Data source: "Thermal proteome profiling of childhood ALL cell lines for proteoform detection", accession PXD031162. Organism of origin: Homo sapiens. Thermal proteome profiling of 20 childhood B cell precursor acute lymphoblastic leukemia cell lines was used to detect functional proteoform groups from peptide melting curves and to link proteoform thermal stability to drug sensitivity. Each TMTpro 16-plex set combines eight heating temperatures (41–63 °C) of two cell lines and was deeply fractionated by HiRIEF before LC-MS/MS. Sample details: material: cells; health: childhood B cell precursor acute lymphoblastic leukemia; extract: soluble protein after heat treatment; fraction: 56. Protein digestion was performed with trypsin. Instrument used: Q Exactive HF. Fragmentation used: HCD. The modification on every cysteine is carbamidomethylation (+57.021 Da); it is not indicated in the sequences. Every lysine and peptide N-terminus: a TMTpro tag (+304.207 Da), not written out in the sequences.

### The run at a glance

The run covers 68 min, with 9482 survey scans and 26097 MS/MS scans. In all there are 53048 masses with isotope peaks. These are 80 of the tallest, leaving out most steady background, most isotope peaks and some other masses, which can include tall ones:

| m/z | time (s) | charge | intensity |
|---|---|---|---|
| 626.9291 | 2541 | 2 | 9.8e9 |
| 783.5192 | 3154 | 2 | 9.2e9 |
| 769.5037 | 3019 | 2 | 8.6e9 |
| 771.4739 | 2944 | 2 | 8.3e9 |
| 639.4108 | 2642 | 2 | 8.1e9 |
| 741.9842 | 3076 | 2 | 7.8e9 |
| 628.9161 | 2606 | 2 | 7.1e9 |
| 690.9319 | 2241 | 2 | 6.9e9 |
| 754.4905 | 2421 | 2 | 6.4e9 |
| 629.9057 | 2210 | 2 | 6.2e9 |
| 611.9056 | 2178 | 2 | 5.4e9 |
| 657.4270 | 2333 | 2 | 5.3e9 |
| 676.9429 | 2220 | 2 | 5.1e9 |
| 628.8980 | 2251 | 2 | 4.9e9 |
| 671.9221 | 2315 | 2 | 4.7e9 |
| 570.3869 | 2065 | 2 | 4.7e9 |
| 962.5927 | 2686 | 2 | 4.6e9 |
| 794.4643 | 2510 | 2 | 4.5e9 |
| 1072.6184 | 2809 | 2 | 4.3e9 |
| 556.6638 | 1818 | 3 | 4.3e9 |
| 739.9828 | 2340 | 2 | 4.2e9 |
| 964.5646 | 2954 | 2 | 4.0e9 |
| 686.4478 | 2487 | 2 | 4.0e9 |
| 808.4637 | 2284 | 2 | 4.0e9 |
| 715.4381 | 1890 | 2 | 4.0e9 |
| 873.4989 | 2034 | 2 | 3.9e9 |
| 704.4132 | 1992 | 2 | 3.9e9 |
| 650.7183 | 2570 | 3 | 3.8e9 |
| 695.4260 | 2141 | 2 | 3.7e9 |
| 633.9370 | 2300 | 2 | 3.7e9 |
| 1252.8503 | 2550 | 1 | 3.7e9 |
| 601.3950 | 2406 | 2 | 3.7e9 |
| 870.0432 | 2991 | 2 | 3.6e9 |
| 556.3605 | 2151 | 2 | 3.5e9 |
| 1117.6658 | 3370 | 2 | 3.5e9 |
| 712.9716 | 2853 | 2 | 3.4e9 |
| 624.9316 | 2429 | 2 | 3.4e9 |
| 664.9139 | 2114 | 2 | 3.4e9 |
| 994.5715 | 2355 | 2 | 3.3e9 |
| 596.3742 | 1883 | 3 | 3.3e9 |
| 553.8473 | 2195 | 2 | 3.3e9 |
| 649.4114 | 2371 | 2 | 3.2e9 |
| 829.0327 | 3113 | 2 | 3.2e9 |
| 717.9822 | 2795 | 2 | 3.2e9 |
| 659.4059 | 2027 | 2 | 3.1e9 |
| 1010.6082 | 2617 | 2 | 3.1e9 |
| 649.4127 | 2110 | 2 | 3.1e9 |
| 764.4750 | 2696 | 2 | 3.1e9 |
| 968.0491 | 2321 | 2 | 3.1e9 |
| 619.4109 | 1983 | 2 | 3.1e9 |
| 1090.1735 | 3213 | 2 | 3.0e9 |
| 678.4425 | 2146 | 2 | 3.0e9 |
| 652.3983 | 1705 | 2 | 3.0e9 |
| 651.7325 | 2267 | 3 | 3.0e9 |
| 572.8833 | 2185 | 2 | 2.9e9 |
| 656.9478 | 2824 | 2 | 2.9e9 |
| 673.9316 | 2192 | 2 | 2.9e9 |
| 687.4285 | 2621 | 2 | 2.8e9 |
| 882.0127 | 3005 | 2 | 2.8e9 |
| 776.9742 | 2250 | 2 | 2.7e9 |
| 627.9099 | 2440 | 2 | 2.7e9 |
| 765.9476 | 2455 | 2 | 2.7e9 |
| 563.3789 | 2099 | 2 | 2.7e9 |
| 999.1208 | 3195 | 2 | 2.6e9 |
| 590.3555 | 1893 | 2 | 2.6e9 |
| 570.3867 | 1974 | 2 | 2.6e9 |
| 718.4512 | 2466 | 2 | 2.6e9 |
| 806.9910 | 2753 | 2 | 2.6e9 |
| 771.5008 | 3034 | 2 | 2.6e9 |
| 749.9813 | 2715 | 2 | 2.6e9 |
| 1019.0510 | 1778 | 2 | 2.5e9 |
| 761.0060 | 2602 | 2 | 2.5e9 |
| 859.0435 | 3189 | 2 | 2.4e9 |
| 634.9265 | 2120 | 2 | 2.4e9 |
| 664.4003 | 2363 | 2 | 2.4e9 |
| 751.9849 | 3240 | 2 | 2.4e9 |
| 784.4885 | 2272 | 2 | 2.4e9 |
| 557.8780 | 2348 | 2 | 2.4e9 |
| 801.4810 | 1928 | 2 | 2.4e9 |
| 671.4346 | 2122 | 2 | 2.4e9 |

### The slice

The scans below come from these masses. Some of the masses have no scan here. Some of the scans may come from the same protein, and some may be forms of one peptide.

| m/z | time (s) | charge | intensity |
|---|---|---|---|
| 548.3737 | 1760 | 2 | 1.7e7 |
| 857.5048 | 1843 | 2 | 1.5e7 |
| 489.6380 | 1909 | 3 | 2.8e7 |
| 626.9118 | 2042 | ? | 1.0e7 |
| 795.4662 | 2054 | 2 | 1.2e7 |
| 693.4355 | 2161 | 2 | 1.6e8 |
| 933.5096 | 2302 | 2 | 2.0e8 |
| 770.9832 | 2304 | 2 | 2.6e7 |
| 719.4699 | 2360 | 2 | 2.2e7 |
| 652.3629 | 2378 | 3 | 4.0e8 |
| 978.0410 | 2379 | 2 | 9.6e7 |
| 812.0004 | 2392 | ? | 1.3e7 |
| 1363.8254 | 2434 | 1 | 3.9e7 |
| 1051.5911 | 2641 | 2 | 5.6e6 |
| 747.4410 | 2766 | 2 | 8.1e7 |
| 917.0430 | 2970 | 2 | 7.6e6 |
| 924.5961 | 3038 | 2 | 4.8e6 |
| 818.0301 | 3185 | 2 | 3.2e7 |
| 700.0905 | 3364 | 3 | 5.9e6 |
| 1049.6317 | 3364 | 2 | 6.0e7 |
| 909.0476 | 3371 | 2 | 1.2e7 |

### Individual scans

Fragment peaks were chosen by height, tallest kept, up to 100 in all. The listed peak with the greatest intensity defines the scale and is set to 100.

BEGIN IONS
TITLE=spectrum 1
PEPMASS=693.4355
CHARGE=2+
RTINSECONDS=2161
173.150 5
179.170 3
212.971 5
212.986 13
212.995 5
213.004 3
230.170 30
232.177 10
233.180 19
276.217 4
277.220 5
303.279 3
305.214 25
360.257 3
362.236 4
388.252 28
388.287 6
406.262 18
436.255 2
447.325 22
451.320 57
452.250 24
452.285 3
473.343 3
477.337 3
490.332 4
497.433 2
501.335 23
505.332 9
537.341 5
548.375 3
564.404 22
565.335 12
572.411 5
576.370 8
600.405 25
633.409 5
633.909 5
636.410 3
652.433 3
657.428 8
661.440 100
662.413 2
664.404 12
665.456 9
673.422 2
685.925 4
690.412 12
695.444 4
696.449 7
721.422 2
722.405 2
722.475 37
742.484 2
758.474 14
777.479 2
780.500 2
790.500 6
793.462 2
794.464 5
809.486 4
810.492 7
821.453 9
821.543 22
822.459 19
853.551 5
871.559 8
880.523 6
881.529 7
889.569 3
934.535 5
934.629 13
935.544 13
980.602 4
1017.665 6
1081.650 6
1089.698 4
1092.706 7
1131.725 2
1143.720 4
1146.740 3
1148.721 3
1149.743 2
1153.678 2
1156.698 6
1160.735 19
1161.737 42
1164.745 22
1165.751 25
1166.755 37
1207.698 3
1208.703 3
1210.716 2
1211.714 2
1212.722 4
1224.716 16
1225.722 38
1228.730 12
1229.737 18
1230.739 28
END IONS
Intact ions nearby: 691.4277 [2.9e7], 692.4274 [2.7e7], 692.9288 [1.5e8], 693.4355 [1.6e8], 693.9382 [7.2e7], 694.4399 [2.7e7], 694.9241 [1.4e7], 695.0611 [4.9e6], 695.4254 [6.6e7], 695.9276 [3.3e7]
Possible identities:
* M[+15.9949]IVGTLK (fairly confident, 90%)
Protein: U6 snRNA-associated Sm-like protein LSm8 (LSM8, O95777)
Fragment assignments: 451.320 (y1) | 564.404 (y2) | 665.456 (y3) | 722.475 (y4) | 821.543 (y5) | 934.629 (y6) | 452.250 (b1) | 565.335 (b2) | 664.404 (b3) | 721.422 (b4) | 501.335 (b2-CH4SO) | 600.405 (b3-CH4SO) | 657.428 (b4-CH4SO) | 758.474 (b5-CH4SO) | 871.559 (b6-CH4SO) | 537.341 (a2) | 636.410 (a3) | 661.440 (precursor-CH4SO++) | 305.214 (tag ion)

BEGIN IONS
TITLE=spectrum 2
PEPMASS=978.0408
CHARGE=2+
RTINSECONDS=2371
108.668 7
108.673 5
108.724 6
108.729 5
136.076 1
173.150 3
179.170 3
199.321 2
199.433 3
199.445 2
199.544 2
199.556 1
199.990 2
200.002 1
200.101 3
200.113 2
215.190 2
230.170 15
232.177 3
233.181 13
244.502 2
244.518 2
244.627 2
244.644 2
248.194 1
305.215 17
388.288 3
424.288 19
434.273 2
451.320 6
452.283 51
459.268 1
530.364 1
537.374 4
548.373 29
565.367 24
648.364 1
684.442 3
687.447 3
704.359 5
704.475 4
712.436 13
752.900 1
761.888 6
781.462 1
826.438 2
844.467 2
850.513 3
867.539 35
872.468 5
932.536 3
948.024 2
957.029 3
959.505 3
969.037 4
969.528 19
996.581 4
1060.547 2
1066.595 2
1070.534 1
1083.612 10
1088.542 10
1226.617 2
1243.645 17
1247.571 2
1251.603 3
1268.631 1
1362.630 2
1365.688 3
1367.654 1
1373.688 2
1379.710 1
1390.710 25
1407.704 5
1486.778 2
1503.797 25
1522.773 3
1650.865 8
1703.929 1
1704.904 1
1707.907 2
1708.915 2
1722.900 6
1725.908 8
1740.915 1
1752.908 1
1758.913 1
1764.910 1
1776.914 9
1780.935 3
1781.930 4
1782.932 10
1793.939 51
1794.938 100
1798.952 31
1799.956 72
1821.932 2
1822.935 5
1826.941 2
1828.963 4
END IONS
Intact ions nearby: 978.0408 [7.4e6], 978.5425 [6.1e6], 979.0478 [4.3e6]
Possible identities:
* FLFCSEYRPK (confident, 99%)
Protein: High mobility group protein B1 (HMGB1, P09429) (or a close relative)
Fragment assignments: 451.320 (y1) | 548.373 (y2) | 704.475 (y3) | 867.539 (y4) | 996.581 (y5) | 1083.612 (y6) | 1243.645 (y7) | 1390.710 (y8) | 1503.797 (y9) | 452.283 (b1) | 565.367 (b2) | 712.436 (b3) | 872.468 (b4) | 959.505 (b5) | 1088.542 (b6) | 1251.603 (b7) | 1407.704 (b8) | 704.359 (b8++) | 530.364 (y2-H2O) | 687.447 (y3-NH3) | 850.513 (y4-NH3) | 1066.595 (y6-NH3) | 1226.617 (y7-NH3) | 1373.688 (y8-NH3) | 1486.778 (y9-NH3) | 1070.534 (b6-H2O) | 424.288 (a1) | 537.374 (a2) | 684.442 (a3) | 844.467 (a4) | 1060.547 (a6) | 1379.710 (a8) | 969.037 (precursor-H2O++) | 969.528 (precursor-NH3++) | 136.076 (immonium Y) | 305.215 (tag ion)

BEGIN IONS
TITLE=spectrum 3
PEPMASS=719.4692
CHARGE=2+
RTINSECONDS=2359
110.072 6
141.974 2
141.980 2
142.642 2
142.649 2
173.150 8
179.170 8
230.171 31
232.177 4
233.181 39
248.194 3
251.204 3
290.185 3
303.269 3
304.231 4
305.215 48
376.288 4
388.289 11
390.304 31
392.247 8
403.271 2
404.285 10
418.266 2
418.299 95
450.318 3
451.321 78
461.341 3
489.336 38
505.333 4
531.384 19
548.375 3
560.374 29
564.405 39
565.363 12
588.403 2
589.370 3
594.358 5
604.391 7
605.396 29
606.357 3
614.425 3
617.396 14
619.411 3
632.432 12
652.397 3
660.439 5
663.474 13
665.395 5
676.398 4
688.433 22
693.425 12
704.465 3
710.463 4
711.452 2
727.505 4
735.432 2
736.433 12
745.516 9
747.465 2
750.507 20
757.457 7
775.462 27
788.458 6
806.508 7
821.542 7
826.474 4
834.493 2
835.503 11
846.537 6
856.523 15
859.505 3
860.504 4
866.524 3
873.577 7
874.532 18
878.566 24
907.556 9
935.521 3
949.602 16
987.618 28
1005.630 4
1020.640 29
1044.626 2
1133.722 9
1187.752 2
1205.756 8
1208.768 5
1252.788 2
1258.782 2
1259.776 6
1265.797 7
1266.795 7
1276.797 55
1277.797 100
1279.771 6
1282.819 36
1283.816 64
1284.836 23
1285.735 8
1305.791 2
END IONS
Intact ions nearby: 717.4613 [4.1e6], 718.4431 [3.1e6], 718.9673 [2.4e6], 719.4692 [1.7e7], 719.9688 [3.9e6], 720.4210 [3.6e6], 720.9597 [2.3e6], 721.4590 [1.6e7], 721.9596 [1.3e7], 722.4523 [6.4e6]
Possible identities:
* LAAGASVLK (confident, 99%)
Protein: Bargin (BARGIN, Q6ZT62) (or a close relative)
Fragment assignments: 451.321 (y1) | 564.405 (y2) | 663.474 (y3) | 750.507 (y4) | 821.542 (y5) | 878.566 (y6) | 949.602 (y7) | 1020.640 (y8) | 418.299 (b1) | 489.336 (b2) | 560.374 (b3) | 617.396 (b4) | 688.433 (b5) | 775.462 (b6) | 874.532 (b7) | 987.618 (b8) | 757.457 (b6-H2O) | 856.523 (b7-H2O) | 390.304 (a1) | 461.341 (a2) | 660.439 (a5) | 747.465 (a6) | 846.537 (a7) | 710.463 (precursor-H2O++) | 305.215 (tag ion)

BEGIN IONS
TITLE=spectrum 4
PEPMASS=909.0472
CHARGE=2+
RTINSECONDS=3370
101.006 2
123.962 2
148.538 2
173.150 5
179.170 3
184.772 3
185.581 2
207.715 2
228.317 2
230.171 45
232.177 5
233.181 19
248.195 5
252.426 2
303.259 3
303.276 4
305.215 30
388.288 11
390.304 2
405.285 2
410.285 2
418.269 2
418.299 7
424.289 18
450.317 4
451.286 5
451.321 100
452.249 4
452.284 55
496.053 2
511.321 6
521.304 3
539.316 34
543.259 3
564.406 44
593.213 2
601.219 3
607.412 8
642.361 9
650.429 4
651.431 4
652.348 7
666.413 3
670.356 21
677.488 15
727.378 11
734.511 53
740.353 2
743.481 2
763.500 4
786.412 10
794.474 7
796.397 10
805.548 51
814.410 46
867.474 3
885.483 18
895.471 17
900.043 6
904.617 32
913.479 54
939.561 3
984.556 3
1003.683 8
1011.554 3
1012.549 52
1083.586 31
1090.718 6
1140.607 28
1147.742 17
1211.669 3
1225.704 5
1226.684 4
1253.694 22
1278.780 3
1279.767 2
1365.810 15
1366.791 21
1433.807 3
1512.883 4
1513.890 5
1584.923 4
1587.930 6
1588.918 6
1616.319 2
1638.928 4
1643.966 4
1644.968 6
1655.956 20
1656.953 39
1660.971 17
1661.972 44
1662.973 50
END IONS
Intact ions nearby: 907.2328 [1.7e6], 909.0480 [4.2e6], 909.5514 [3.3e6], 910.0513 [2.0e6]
Possible identities:
* FSMGSVVAGLLK (confident, 99%)
Protein: Complex I assembly factor ACAD9, mitochondrial (ACAD9, Q9H845)
Fragment assignments: 451.321 (y1) | 564.406 (y2) | 677.488 (y3) | 734.511 (y4) | 805.548 (y5) | 904.617 (y6) | 1003.683 (y7) | 1090.718 (y8) | 1147.742 (y9) | 1278.780 (y10) | 1365.810 (y11) | 452.284 (b1) | 539.316 (b2) | 670.356 (b3) | 727.378 (b4) | 814.410 (b5) | 913.479 (b6) | 1012.549 (b7) | 1083.586 (b8) | 1140.607 (b9) | 1253.694 (b10) | 521.304 (b2-H2O) | 652.348 (b3-H2O) | 796.397 (b5-H2O) | 895.471 (b6-H2O) | 424.289 (a1) | 511.321 (a2) | 642.361 (a3) | 786.412 (a5) | 885.483 (a6) | 984.556 (a7) | 1225.704 (a10) | 900.043 (precursor-H2O++) | 305.215 (tag ion)

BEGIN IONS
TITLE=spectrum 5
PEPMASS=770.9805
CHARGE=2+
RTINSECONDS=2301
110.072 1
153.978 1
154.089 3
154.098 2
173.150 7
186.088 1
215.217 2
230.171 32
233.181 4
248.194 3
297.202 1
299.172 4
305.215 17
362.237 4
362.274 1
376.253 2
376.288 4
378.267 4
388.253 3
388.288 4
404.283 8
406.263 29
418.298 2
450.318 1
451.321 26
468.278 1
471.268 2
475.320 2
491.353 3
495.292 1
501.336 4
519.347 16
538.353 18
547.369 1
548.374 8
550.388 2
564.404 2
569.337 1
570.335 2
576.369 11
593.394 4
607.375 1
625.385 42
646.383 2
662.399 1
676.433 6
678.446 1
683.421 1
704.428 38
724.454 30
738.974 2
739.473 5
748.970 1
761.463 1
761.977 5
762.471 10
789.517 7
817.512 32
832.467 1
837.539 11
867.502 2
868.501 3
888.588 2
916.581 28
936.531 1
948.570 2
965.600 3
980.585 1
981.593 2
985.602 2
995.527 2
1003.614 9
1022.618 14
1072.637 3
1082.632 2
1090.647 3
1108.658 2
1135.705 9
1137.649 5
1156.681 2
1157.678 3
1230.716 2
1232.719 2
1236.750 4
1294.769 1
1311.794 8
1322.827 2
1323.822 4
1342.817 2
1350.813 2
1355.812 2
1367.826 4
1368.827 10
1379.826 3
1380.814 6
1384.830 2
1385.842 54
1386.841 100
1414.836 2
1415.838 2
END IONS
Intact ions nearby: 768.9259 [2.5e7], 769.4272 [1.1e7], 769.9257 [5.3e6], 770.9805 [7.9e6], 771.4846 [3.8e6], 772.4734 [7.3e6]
Possible identities:
* TLGQIVSSK (confident, 99%)
Protein: Copine-3 (CPNE3, O75131)
Fragment assignments: 451.321 (y1) | 538.353 (y2) | 625.385 (y3) | 724.454 (y4) | 837.539 (y5) | 965.600 (y6) | 1022.618 (y7) | 1135.705 (y8) | 406.263 (b1) | 519.347 (b2) | 576.369 (b3) | 704.428 (b4) | 817.512 (b5) | 916.581 (b6) | 1003.614 (b7) | 1090.647 (b8) | 607.375 (y3-H2O) | 948.570 (y6-NH3) | 501.336 (b2-H2O) | 985.602 (b7-H2O) | 1072.637 (b8-H2O) | 378.267 (a1) | 491.353 (a2) | 548.374 (a3) | 676.433 (a4) | 789.517 (a5) | 888.588 (a6) | 761.977 (precursor-H2O++) | 762.471 (precursor-NH3++) | 186.088 (int. GQ) | 299.172 (int. LGQ) | 305.215 (tag ion)

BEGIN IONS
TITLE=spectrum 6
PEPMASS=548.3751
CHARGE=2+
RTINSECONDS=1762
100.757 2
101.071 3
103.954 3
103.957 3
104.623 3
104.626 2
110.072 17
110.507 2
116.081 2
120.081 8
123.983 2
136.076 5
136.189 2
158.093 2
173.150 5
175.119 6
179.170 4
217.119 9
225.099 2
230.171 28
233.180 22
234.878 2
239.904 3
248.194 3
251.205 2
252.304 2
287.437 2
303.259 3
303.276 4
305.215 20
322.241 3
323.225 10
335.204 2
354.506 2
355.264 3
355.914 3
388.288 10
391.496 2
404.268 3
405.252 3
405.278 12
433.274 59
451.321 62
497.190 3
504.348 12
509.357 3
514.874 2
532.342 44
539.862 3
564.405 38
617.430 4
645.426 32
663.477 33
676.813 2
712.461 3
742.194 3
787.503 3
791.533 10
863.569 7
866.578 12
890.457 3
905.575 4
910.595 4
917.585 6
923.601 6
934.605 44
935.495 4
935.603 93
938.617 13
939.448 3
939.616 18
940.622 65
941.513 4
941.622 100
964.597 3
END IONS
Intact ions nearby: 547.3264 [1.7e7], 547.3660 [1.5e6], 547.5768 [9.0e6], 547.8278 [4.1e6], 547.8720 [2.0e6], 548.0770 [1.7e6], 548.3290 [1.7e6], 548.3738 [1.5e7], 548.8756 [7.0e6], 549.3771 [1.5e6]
Possible identities: no reliable match

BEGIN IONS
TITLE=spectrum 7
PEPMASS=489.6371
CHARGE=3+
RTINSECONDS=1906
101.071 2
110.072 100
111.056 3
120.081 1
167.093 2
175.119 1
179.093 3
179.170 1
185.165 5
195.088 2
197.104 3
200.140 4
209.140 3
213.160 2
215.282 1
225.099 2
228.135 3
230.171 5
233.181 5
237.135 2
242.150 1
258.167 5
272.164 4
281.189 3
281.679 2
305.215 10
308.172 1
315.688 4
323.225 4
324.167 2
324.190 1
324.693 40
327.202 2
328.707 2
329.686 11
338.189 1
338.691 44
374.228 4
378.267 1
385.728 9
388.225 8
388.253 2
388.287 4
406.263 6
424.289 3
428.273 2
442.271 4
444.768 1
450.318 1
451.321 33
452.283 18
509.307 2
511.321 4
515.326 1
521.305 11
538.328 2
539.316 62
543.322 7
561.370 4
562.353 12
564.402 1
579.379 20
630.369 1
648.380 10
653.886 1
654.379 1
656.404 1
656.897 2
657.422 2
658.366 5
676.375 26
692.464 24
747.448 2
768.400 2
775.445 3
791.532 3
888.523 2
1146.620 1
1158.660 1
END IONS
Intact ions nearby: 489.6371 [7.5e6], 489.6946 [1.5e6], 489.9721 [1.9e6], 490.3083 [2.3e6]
Possible identities:
* FSHVLQK (confident, 99%)
Protein: Brefeldin A-inhibited guanine nucleotide-exchange protein 2 (ARFGEF2, Q9Y6D5)
Fragment assignments: 451.321 (y1) | 579.379 (y2) | 692.464 (y3) | 791.532 (y4) | 452.283 (b1) | 539.316 (b2) | 676.375 (b3) | 338.691 (b3++) | 775.445 (b4) | 388.225 (b4++) | 888.523 (b5) | 444.768 (b5++) | 561.370 (y2-H2O) | 562.353 (y2-NH3) | 281.679 (y2-NH3++) | 521.305 (b2-H2O) | 658.366 (b3-H2O) | 329.686 (b3-H2O++) | 424.289 (a1) | 511.321 (a2) | 648.380 (a3) | 747.448 (a4) | 185.165 (int. VL-CO) | 197.104 (int. SH-CO) | 209.140 (int. HV-CO) | 213.160 (int. VL) | 225.099 (int. SH) | 237.135 (int. HV) | 242.150 (int. LQ) | 324.167 (int. SHV) | 101.071 (immonium Q) | 110.072 (immonium H) | 120.081 (immonium F) | 305.215 (tag ion)

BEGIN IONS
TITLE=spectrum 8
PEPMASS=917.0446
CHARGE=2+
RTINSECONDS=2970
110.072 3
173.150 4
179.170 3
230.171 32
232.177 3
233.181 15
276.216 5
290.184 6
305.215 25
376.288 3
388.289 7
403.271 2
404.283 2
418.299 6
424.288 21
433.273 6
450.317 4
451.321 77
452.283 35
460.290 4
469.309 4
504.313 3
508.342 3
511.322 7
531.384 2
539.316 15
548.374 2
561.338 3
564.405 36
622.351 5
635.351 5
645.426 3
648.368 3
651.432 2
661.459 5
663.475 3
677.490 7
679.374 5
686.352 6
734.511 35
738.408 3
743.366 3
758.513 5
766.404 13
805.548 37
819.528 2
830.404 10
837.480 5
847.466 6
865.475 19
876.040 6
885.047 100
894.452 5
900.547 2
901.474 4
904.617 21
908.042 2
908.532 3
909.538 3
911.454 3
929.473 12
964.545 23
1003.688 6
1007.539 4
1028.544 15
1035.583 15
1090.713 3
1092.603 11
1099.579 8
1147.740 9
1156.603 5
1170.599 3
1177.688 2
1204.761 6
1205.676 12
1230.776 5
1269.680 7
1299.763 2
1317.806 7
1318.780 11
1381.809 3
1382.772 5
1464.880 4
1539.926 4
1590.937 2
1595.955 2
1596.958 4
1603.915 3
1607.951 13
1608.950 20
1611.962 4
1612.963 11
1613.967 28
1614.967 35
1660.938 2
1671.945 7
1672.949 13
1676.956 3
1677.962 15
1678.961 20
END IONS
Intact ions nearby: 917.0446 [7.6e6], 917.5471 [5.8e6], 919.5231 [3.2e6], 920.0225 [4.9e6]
Compared with scan 4, the neutral mass is about 15.99 Da heavier. Recurring here: that scan's y2, y3, y4, y5, y6, y7, y8 and y9. Shifted by that mass: scan 4's b3 to 686.352, b4 to 743.366, b5 to 830.404, b6 to 929.473, b7 to 1028.544.
Possible identities:
* FSM[+15.9949]GSVVAGLLK (confident, 99%)
Protein: Complex I assembly factor ACAD9, mitochondrial (ACAD9, Q9H845)
Fragment assignments: 451.321 (y1) | 564.405 (y2) | 677.490 (y3) | 734.511 (y4) | 805.548 (y5) | 904.617 (y6) | 1003.688 (y7) | 1090.713 (y8) | 1147.740 (y9) | 1381.809 (y11) | 452.283 (b1) | 539.316 (b2) | 686.352 (b3) | 743.366 (b4) | 830.404 (b5) | 929.473 (b6) | 1028.544 (b7) | 1099.579 (b8) | 1156.603 (b9) | 1269.680 (b10) | 1382.772 (b11) | 1230.776 (y10-CH4SO) | 1317.806 (y11-CH4SO) | 622.351 (b3-CH4SO) | 679.374 (b4-CH4SO) | 766.404 (b5-CH4SO) | 865.475 (b6-CH4SO) | 964.545 (b7-CH4SO) | 1035.583 (b8-CH4SO) | 1092.603 (b9-CH4SO) | 1318.780 (b11-CH4SO) | 424.288 (a1) | 511.322 (a2) | 901.474 (a6) | 885.047 (precursor-CH4SO++) | 908.042 (precursor-H2O++) | 908.532 (precursor-NH3++) | 305.215 (tag ion)

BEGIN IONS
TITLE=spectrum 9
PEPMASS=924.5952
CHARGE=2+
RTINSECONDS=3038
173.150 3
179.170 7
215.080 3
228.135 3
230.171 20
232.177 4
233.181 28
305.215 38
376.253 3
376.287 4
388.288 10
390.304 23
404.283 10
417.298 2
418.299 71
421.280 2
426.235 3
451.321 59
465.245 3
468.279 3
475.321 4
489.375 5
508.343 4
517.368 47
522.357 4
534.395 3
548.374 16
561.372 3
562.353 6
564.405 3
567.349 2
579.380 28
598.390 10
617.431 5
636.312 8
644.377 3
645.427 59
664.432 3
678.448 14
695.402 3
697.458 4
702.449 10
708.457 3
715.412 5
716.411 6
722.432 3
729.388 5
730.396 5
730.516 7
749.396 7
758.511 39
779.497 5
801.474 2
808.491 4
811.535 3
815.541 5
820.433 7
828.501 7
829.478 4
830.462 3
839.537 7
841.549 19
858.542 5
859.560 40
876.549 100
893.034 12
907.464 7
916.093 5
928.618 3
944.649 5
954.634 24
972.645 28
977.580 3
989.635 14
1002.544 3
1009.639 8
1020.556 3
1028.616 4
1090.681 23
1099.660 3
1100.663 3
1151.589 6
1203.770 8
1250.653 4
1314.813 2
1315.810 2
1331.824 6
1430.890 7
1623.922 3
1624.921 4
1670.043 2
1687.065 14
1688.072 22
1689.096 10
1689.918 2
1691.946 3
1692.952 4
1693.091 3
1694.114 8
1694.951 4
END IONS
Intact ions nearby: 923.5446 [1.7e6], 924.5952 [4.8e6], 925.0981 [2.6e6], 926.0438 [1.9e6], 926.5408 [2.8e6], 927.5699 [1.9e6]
Possible identities:
* LVQITLPTVQK (confident, 99%)
Protein: Protein Niban 1 (NIBAN1, Q9BZQ8)
Fragment assignments: 451.321 (y1) | 579.380 (y2) | 678.448 (y3) | 779.497 (y4) | 876.549 (y5) | 989.635 (y6) | 1090.681 (y7) | 1203.770 (y8) | 1331.824 (y9) | 1430.890 (y10) | 418.299 (b1) | 517.368 (b2) | 645.427 (b3) | 758.511 (b4) | 859.560 (b5) | 972.645 (b6) | 561.372 (y2-H2O) | 562.353 (y2-NH3) | 858.542 (y5-H2O) | 841.549 (b5-H2O) | 954.634 (b6-H2O) | 390.304 (a1) | 489.375 (a2) | 617.431 (a3) | 730.516 (a4) | 944.649 (a6) | 228.135 (int. VQ) | 426.235 (int. PTVQ) | 305.215 (tag ion)

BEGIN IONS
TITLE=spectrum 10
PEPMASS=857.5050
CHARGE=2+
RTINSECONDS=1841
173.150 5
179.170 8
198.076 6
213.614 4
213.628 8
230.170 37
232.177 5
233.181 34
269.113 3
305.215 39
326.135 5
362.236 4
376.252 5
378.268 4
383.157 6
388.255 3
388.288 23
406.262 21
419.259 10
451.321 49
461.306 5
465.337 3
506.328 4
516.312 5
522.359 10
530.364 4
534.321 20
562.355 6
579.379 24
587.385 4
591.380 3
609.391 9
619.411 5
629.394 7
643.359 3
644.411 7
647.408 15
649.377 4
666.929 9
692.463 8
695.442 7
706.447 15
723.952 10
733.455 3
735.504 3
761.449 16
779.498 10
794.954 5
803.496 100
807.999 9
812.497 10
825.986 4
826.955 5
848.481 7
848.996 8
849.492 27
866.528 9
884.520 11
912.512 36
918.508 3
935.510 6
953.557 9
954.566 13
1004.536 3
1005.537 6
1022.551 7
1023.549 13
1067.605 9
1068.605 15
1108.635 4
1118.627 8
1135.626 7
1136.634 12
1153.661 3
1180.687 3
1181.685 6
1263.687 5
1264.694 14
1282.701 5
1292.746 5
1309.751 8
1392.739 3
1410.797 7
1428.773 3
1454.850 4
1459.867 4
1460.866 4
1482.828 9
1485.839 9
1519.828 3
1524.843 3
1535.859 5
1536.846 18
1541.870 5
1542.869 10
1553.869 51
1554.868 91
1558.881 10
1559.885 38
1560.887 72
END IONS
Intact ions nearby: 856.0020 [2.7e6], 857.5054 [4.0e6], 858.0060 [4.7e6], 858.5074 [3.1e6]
Possible identities:
* TQLNSSSLQK (confident, 99%)
Protein: Serine/threonine-protein kinase MARK2 (MARK2, Q7KZI7)
Fragment assignments: 451.321 (y1) | 579.379 (y2) | 692.463 (y3) | 779.498 (y4) | 866.528 (y5) | 953.557 (y6) | 1067.605 (y7) | 1180.687 (y8) | 406.262 (b1) | 534.321 (b2) | 647.408 (b3) | 761.449 (b4) | 848.481 (b5) | 935.510 (b6) | 1022.551 (b7) | 1135.626 (b8) | 1263.687 (b9) | 562.355 (y2-NH3) | 516.312 (b2-H2O) | 629.394 (b3-H2O) | 1004.536 (b7-H2O) | 378.268 (a1) | 506.328 (a2) | 619.411 (a3) | 733.455 (a4) | 848.996 (precursor-NH3++) | 305.215 (tag ion)

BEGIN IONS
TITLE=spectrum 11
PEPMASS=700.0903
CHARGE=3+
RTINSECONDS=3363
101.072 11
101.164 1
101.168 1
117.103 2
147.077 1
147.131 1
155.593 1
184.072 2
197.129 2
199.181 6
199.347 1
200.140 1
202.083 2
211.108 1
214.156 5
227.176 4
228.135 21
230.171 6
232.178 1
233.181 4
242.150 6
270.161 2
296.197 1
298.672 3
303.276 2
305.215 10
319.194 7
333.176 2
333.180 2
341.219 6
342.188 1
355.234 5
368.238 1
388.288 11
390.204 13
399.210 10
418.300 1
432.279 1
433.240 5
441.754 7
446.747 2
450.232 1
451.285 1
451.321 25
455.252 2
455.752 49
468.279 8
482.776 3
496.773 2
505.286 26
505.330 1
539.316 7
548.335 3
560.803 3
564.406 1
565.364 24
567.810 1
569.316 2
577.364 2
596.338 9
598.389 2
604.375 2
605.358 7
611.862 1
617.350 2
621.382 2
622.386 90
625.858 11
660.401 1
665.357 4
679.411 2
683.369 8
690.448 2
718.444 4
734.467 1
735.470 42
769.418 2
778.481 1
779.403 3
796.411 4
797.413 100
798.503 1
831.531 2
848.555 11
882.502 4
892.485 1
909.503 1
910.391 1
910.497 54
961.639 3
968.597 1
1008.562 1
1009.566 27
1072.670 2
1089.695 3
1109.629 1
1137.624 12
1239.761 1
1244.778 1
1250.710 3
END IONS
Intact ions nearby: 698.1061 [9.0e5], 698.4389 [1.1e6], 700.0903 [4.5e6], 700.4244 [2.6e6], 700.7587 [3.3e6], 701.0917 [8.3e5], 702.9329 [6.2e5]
Possible identities:
* YAGSNIVQLLIGNK (confident, 99%)
Protein: Ras-related protein Rab-43 (RAB43, Q86YS6)
Fragment assignments: 451.321 (y1) | 565.364 (y2) | 622.386 (y3) | 735.470 (y4) | 368.238 (y4++) | 848.555 (y5) | 961.639 (y6) | 1089.695 (y7) | 468.279 (b1) | 539.316 (b2) | 596.338 (b3) | 683.369 (b4) | 797.413 (b5) | 910.497 (b6) | 1009.566 (b7) | 1137.624 (b8) | 1250.710 (b9) | 548.335 (y2-NH3) | 604.375 (y3-H2O) | 605.358 (y3-NH3) | 718.444 (y4-NH3) | 831.531 (y5-NH3) | 1072.670 (y7-NH3) | 665.357 (b4-H2O) | 779.403 (b5-H2O) | 892.485 (b6-H2O) | 769.418 (a5) | 882.502 (a6) | 1109.629 (a8) | 184.072 (int. SN-H2O) | 199.181 (int. LL-CO) | 200.140 (int. NI-CO) | 202.083 (int. SN) | 214.156 (int. QL-CO) | 227.176 (int. LL) | 228.135 (int. NI) | 242.150 (int. QL) | 341.219 (int. IVQ) | 355.234 (int. QLL) | 101.072 (immonium Q) | 305.215 (tag ion)

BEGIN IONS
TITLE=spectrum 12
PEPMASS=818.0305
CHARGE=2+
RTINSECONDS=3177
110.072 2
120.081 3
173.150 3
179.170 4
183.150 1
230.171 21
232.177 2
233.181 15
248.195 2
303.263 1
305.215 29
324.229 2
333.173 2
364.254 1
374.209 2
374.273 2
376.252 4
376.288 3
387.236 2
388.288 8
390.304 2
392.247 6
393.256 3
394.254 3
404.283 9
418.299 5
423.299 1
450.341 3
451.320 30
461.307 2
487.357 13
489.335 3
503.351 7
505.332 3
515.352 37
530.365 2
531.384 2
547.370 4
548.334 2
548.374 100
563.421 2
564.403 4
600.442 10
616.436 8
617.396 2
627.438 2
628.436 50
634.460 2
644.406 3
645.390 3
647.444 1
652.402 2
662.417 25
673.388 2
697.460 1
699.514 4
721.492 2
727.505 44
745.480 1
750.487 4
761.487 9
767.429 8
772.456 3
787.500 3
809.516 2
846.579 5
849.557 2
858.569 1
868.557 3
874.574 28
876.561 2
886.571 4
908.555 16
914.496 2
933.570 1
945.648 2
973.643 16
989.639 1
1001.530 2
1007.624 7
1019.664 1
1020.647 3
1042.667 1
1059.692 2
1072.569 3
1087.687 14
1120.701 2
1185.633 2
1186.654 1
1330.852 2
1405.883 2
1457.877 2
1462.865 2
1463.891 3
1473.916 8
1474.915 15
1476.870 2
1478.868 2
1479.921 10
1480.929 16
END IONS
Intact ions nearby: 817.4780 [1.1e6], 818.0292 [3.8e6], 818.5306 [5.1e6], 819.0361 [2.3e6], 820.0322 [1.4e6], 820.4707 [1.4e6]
Possible identities:
* PLLVFVNPK (confident, 99%)
Protein: Diacylglycerol kinase alpha (DGKA, P23743) (or a close relative)
Fragment assignments: 451.320 (y1) | 548.374 (y2) | 662.417 (y3) | 761.487 (y4) | 908.555 (y5) | 1007.624 (y6) | 1120.701 (y7) | 617.396 (y8++) | 515.352 (b2) | 628.436 (b3) | 727.505 (b4) | 874.574 (b5) | 973.643 (b6) | 1087.687 (b7) | 530.365 (y2-H2O) | 644.406 (y3-H2O) | 645.390 (y3-NH3) | 374.273 (a1) | 487.357 (a2) | 600.442 (a3) | 699.514 (a4) | 846.579 (a5) | 945.648 (a6) | 1059.692 (a7) | 809.516 (precursor-NH3++) | 120.081 (immonium F) | 305.215 (tag ion)

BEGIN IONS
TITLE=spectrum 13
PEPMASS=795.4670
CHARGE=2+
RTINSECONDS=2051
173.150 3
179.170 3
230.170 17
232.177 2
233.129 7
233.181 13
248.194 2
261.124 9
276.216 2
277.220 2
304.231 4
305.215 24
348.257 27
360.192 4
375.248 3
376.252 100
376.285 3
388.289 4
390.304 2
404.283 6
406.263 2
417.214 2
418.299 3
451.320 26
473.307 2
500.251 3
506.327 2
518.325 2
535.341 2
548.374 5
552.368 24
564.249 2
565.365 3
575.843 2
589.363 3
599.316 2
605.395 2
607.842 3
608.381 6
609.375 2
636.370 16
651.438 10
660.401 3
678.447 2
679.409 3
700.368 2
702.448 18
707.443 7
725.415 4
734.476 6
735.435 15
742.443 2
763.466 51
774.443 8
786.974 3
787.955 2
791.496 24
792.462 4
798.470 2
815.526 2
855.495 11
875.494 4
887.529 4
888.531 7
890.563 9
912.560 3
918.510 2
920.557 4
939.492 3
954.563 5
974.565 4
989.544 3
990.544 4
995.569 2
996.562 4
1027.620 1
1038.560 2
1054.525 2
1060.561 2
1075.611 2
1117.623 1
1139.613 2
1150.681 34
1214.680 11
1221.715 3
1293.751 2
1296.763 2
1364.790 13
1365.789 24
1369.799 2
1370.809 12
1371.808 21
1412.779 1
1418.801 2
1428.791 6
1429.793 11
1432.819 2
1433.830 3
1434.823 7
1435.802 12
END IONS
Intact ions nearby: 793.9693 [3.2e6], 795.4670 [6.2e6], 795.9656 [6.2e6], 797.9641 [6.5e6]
Possible identities:
* APYVGM[+15.9949]VTK (confident, 99%)
Protein: CCR4-NOT transcription complex subunit 2 (CNOT2, Q9NZN8)
Fragment assignments: 451.320 (y1) | 552.368 (y2) | 651.438 (y3) | 798.470 (y4) | 855.495 (y5) | 954.563 (y6) | 1117.623 (y7) | 1214.680 (y8) | 607.842 (y8++) | 376.252 (b1) | 473.307 (b2) | 636.370 (b3) | 735.435 (b4) | 792.462 (b5) | 939.492 (b6) | 1038.560 (b7) | 1139.613 (b8) | 535.341 (y2-NH3) | 734.476 (y4-CH4SO) | 791.496 (y5-CH4SO) | 890.563 (y6-CH4SO) | 1150.681 (y8-CH4SO) | 575.843 (y8-CH4SO++) | 774.443 (b5-H2O) | 875.494 (b6-CH4SO) | 974.565 (b7-CH4SO) | 1075.611 (b8-CH4SO) | 348.257 (a1) | 608.381 (a3) | 707.443 (a4) | 763.466 (precursor-CH4SO++) | 360.192 (int. PYV) | 417.214 (int. PYVG) | 564.249 (int. PYVGM[+15.9949]) | 305.215 (tag ion)

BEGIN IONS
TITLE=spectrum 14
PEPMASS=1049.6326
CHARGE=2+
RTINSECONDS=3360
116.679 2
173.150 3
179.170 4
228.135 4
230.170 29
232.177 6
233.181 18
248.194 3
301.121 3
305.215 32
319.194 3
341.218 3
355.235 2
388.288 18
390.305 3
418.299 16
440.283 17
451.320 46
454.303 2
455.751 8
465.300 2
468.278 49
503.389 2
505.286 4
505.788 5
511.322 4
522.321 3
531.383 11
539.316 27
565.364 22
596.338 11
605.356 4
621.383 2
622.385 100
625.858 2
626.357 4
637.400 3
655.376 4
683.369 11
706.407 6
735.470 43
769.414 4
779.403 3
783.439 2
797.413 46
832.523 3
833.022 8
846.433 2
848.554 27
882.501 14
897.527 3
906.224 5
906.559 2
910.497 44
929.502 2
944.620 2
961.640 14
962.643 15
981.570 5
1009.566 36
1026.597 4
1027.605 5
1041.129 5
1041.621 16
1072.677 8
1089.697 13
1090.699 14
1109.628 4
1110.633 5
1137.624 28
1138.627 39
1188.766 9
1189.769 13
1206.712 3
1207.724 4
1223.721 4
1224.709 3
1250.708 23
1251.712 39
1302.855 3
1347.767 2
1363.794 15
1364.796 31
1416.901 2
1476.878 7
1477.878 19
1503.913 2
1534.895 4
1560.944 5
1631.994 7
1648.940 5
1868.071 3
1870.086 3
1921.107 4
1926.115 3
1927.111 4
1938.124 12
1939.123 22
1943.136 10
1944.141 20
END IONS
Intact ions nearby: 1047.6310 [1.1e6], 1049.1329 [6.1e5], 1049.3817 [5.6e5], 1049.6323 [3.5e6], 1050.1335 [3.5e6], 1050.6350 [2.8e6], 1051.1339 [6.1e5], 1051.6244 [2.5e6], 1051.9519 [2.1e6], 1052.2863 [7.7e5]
The same neutral mass as scan 11, in a different charge state and at about the same time. Shared peaks include scan 11's b9, y1, y2, y3, y4, y5, y6 and y7.
Possible identities:
* YAGSNIVQLLIGNK (confident, 99%)
Protein: Ras-related protein Rab-43 (RAB43, Q86YS6)
Fragment assignments: 451.320 (y1) | 565.364 (y2) | 622.385 (y3) | 735.470 (y4) | 848.554 (y5) | 961.640 (y6) | 1089.697 (y7) | 1188.766 (y8) | 468.278 (b1) | 539.316 (b2) | 596.338 (b3) | 683.369 (b4) | 797.413 (b5) | 910.497 (b6) | 1009.566 (b7) | 1137.624 (b8) | 1250.708 (b9) | 1363.794 (b10) | 1476.878 (b11) | 605.356 (y3-NH3) | 944.620 (y6-NH3) | 1072.677 (y7-NH3) | 779.403 (b5-H2O) | 440.283 (a1) | 511.322 (a2) | 655.376 (a4) | 769.414 (a5) | 882.501 (a6) | 981.570 (a7) | 1109.628 (a8) | 228.135 (int. NI) | 341.218 (int. IVQ) | 355.235 (int. QLL) | 454.303 (int. IVQL) | 305.215 (tag ion) | 962.643 (y6 isotope) | 1090.699 (y7 isotope) | 1110.633 (a8 isotope) | 1138.627 (b8 isotope)

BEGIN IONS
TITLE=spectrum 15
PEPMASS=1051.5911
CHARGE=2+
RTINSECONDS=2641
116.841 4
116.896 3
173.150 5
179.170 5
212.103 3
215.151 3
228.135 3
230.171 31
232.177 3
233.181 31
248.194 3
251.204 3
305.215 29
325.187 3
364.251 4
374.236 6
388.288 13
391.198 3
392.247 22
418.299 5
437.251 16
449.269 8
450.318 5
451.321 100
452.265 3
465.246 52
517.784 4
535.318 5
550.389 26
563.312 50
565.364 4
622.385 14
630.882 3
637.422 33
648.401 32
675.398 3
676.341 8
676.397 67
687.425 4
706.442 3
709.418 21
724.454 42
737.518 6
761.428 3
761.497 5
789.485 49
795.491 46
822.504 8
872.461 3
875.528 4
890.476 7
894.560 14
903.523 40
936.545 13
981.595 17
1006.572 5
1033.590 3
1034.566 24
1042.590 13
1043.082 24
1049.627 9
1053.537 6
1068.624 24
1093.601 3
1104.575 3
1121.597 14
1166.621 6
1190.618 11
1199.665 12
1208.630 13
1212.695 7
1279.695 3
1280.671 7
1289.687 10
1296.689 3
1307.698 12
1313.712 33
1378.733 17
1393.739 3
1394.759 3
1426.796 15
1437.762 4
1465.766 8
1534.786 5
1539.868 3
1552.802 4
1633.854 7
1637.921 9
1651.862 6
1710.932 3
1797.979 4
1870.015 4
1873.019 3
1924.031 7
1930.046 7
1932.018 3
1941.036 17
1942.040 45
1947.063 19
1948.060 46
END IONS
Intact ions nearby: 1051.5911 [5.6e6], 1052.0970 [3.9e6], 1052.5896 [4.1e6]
Possible identities:
* SGNIINMSSVASSVK (confident, 99%)
Protein: Dehydrogenase/reductase SDR family member 6 (BDH2, Q9BUT1)
Fragment assignments: 451.321 (y1) | 550.389 (y2) | 637.422 (y3) | 724.454 (y4) | 795.491 (y5) | 894.560 (y6) | 981.595 (y7) | 1068.624 (y8) | 1199.665 (y9) | 1313.712 (y10) | 1426.796 (y11) | 1539.868 (y12) | 1710.932 (y14) | 392.247 (b1) | 449.269 (b2) | 563.312 (b3) | 676.397 (b4) | 789.485 (b5) | 903.523 (b6) | 1034.566 (b7) | 1121.597 (b8) | 1208.630 (b9) | 1307.698 (b10) | 1378.733 (b11) | 1465.766 (b12) | 1552.802 (b13) | 1651.862 (b14) | 706.442 (y4-H2O) | 1296.689 (y10-NH3) | 1104.575 (b8-NH3) | 1190.618 (b9-H2O) | 1289.687 (b10-H2O) | 1534.786 (b13-H2O) | 1633.854 (b14-H2O) | 364.251 (a1) | 535.318 (a3) | 648.401 (a4) | 875.528 (a6) | 1006.572 (a7) | 1093.601 (a8) | 1279.695 (a10) | 1042.590 (precursor-H2O++) | 1043.082 (precursor-NH3++) | 228.135 (int. NI) | 305.215 (tag ion)
Looks chimeric with: CPNLTYLNLSGNK [z=2] - 565.364 (y2) | 622.385 (y3) | 676.341 (b3) | 709.418 (y4) | 822.504 (y5) | 890.476 (b5) | 936.545 (y6) | 1049.627 (y7) | 1053.537 (b6) | 1166.621 (b7) | 1212.695 (y8) | 1280.671 (b8) | 1637.921 (y12)

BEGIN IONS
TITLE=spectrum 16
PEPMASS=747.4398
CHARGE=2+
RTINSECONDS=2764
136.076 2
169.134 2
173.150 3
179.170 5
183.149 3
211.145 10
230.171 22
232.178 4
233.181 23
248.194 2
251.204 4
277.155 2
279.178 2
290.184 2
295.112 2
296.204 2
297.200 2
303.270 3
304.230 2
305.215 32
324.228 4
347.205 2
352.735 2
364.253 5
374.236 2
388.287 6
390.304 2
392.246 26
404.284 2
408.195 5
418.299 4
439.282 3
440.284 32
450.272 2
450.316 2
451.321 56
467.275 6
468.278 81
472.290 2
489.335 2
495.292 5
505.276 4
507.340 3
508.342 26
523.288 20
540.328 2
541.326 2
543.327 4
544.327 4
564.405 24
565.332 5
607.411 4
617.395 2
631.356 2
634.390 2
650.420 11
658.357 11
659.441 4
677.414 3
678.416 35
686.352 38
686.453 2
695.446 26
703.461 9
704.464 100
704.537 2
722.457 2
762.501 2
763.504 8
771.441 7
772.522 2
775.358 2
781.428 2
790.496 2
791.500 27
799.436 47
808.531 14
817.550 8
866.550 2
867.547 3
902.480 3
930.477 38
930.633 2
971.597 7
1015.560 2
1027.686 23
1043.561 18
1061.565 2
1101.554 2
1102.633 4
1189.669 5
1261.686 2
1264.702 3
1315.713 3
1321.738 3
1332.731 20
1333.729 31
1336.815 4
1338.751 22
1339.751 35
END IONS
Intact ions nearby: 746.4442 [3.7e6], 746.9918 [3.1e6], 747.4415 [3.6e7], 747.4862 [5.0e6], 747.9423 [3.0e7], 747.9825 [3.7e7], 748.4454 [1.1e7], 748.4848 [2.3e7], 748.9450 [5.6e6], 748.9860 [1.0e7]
Possible identities:
* SMYLMIK (confident, 99%)
Protein: Dehydrogenase/reductase SDR family member 6 (BDH2, Q9BUT1)
Fragment assignments: 451.321 (y1) | 564.405 (y2) | 695.446 (y3) | 808.531 (y4) | 971.597 (y5) | 1102.633 (y6) | 392.246 (b1) | 523.288 (b2) | 686.352 (b3) | 799.436 (b4) | 930.477 (b5) | 1043.561 (b6) | 678.416 (y3-NH3) | 791.500 (y4-NH3) | 505.276 (b2-H2O) | 781.428 (b4-H2O) | 364.253 (a1) | 495.292 (a2) | 658.357 (a3) | 771.441 (a4) | 902.480 (a5) | 1015.560 (a6) | 408.195 (int. MYL) | 136.076 (immonium Y) | 305.215 (tag ion)

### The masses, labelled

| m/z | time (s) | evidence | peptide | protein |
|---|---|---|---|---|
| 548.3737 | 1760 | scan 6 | unassigned | - |
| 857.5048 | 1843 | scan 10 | TQLNSSSLQK | MARK2 |
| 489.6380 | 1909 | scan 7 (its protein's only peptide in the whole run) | FSHVLQK | ARFGEF2 (rests on one peptide) |
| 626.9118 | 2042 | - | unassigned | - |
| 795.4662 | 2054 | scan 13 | APYVGM[+15.9949]VTK | CNOT2 |
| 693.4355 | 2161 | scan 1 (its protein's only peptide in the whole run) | M[+15.9949]IVGTLK | LSM8 (rests on one peptide) |
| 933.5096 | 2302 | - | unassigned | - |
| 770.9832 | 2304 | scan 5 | TLGQIVSSK | CPNE3 |
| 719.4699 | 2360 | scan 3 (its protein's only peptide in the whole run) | LAAGASVLK | BARGIN (or a close relative) (rests on one peptide) |
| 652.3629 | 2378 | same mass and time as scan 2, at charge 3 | FLFCSEYRPK | HMGB1 (or a close relative) |
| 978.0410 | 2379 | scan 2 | FLFCSEYRPK | HMGB1 (or a close relative) |
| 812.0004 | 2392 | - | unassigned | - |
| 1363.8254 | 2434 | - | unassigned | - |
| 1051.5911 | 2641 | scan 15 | SGNIINMSSVASSVK | BDH2 |
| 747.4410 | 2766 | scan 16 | SMYLMIK | BDH2 |
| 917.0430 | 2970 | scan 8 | FSM[+15.9949]GSVVAGLLK | ACAD9 |
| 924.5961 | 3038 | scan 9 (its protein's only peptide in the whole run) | LVQITLPTVQK | NIBAN1 (rests on one peptide) |
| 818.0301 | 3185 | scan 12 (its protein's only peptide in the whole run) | PLLVFVNPK | DGKA (or a close relative) (rests on one peptide) |
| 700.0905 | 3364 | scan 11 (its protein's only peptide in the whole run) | YAGSNIVQLLIGNK | RAB43 (rests on one peptide) |
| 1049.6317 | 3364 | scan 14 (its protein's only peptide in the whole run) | YAGSNIVQLLIGNK | RAB43 (rests on one peptide) |
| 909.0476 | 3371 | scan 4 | FSMGSVVAGLLK | ACAD9 |

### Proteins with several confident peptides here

- Scans 15 and 16: 2 peptides of Dehydrogenase/reductase SDR family member 6 (BDH2, Q9BUT1). These scans cover residues 108-114 and 125-139 of its 245 residues.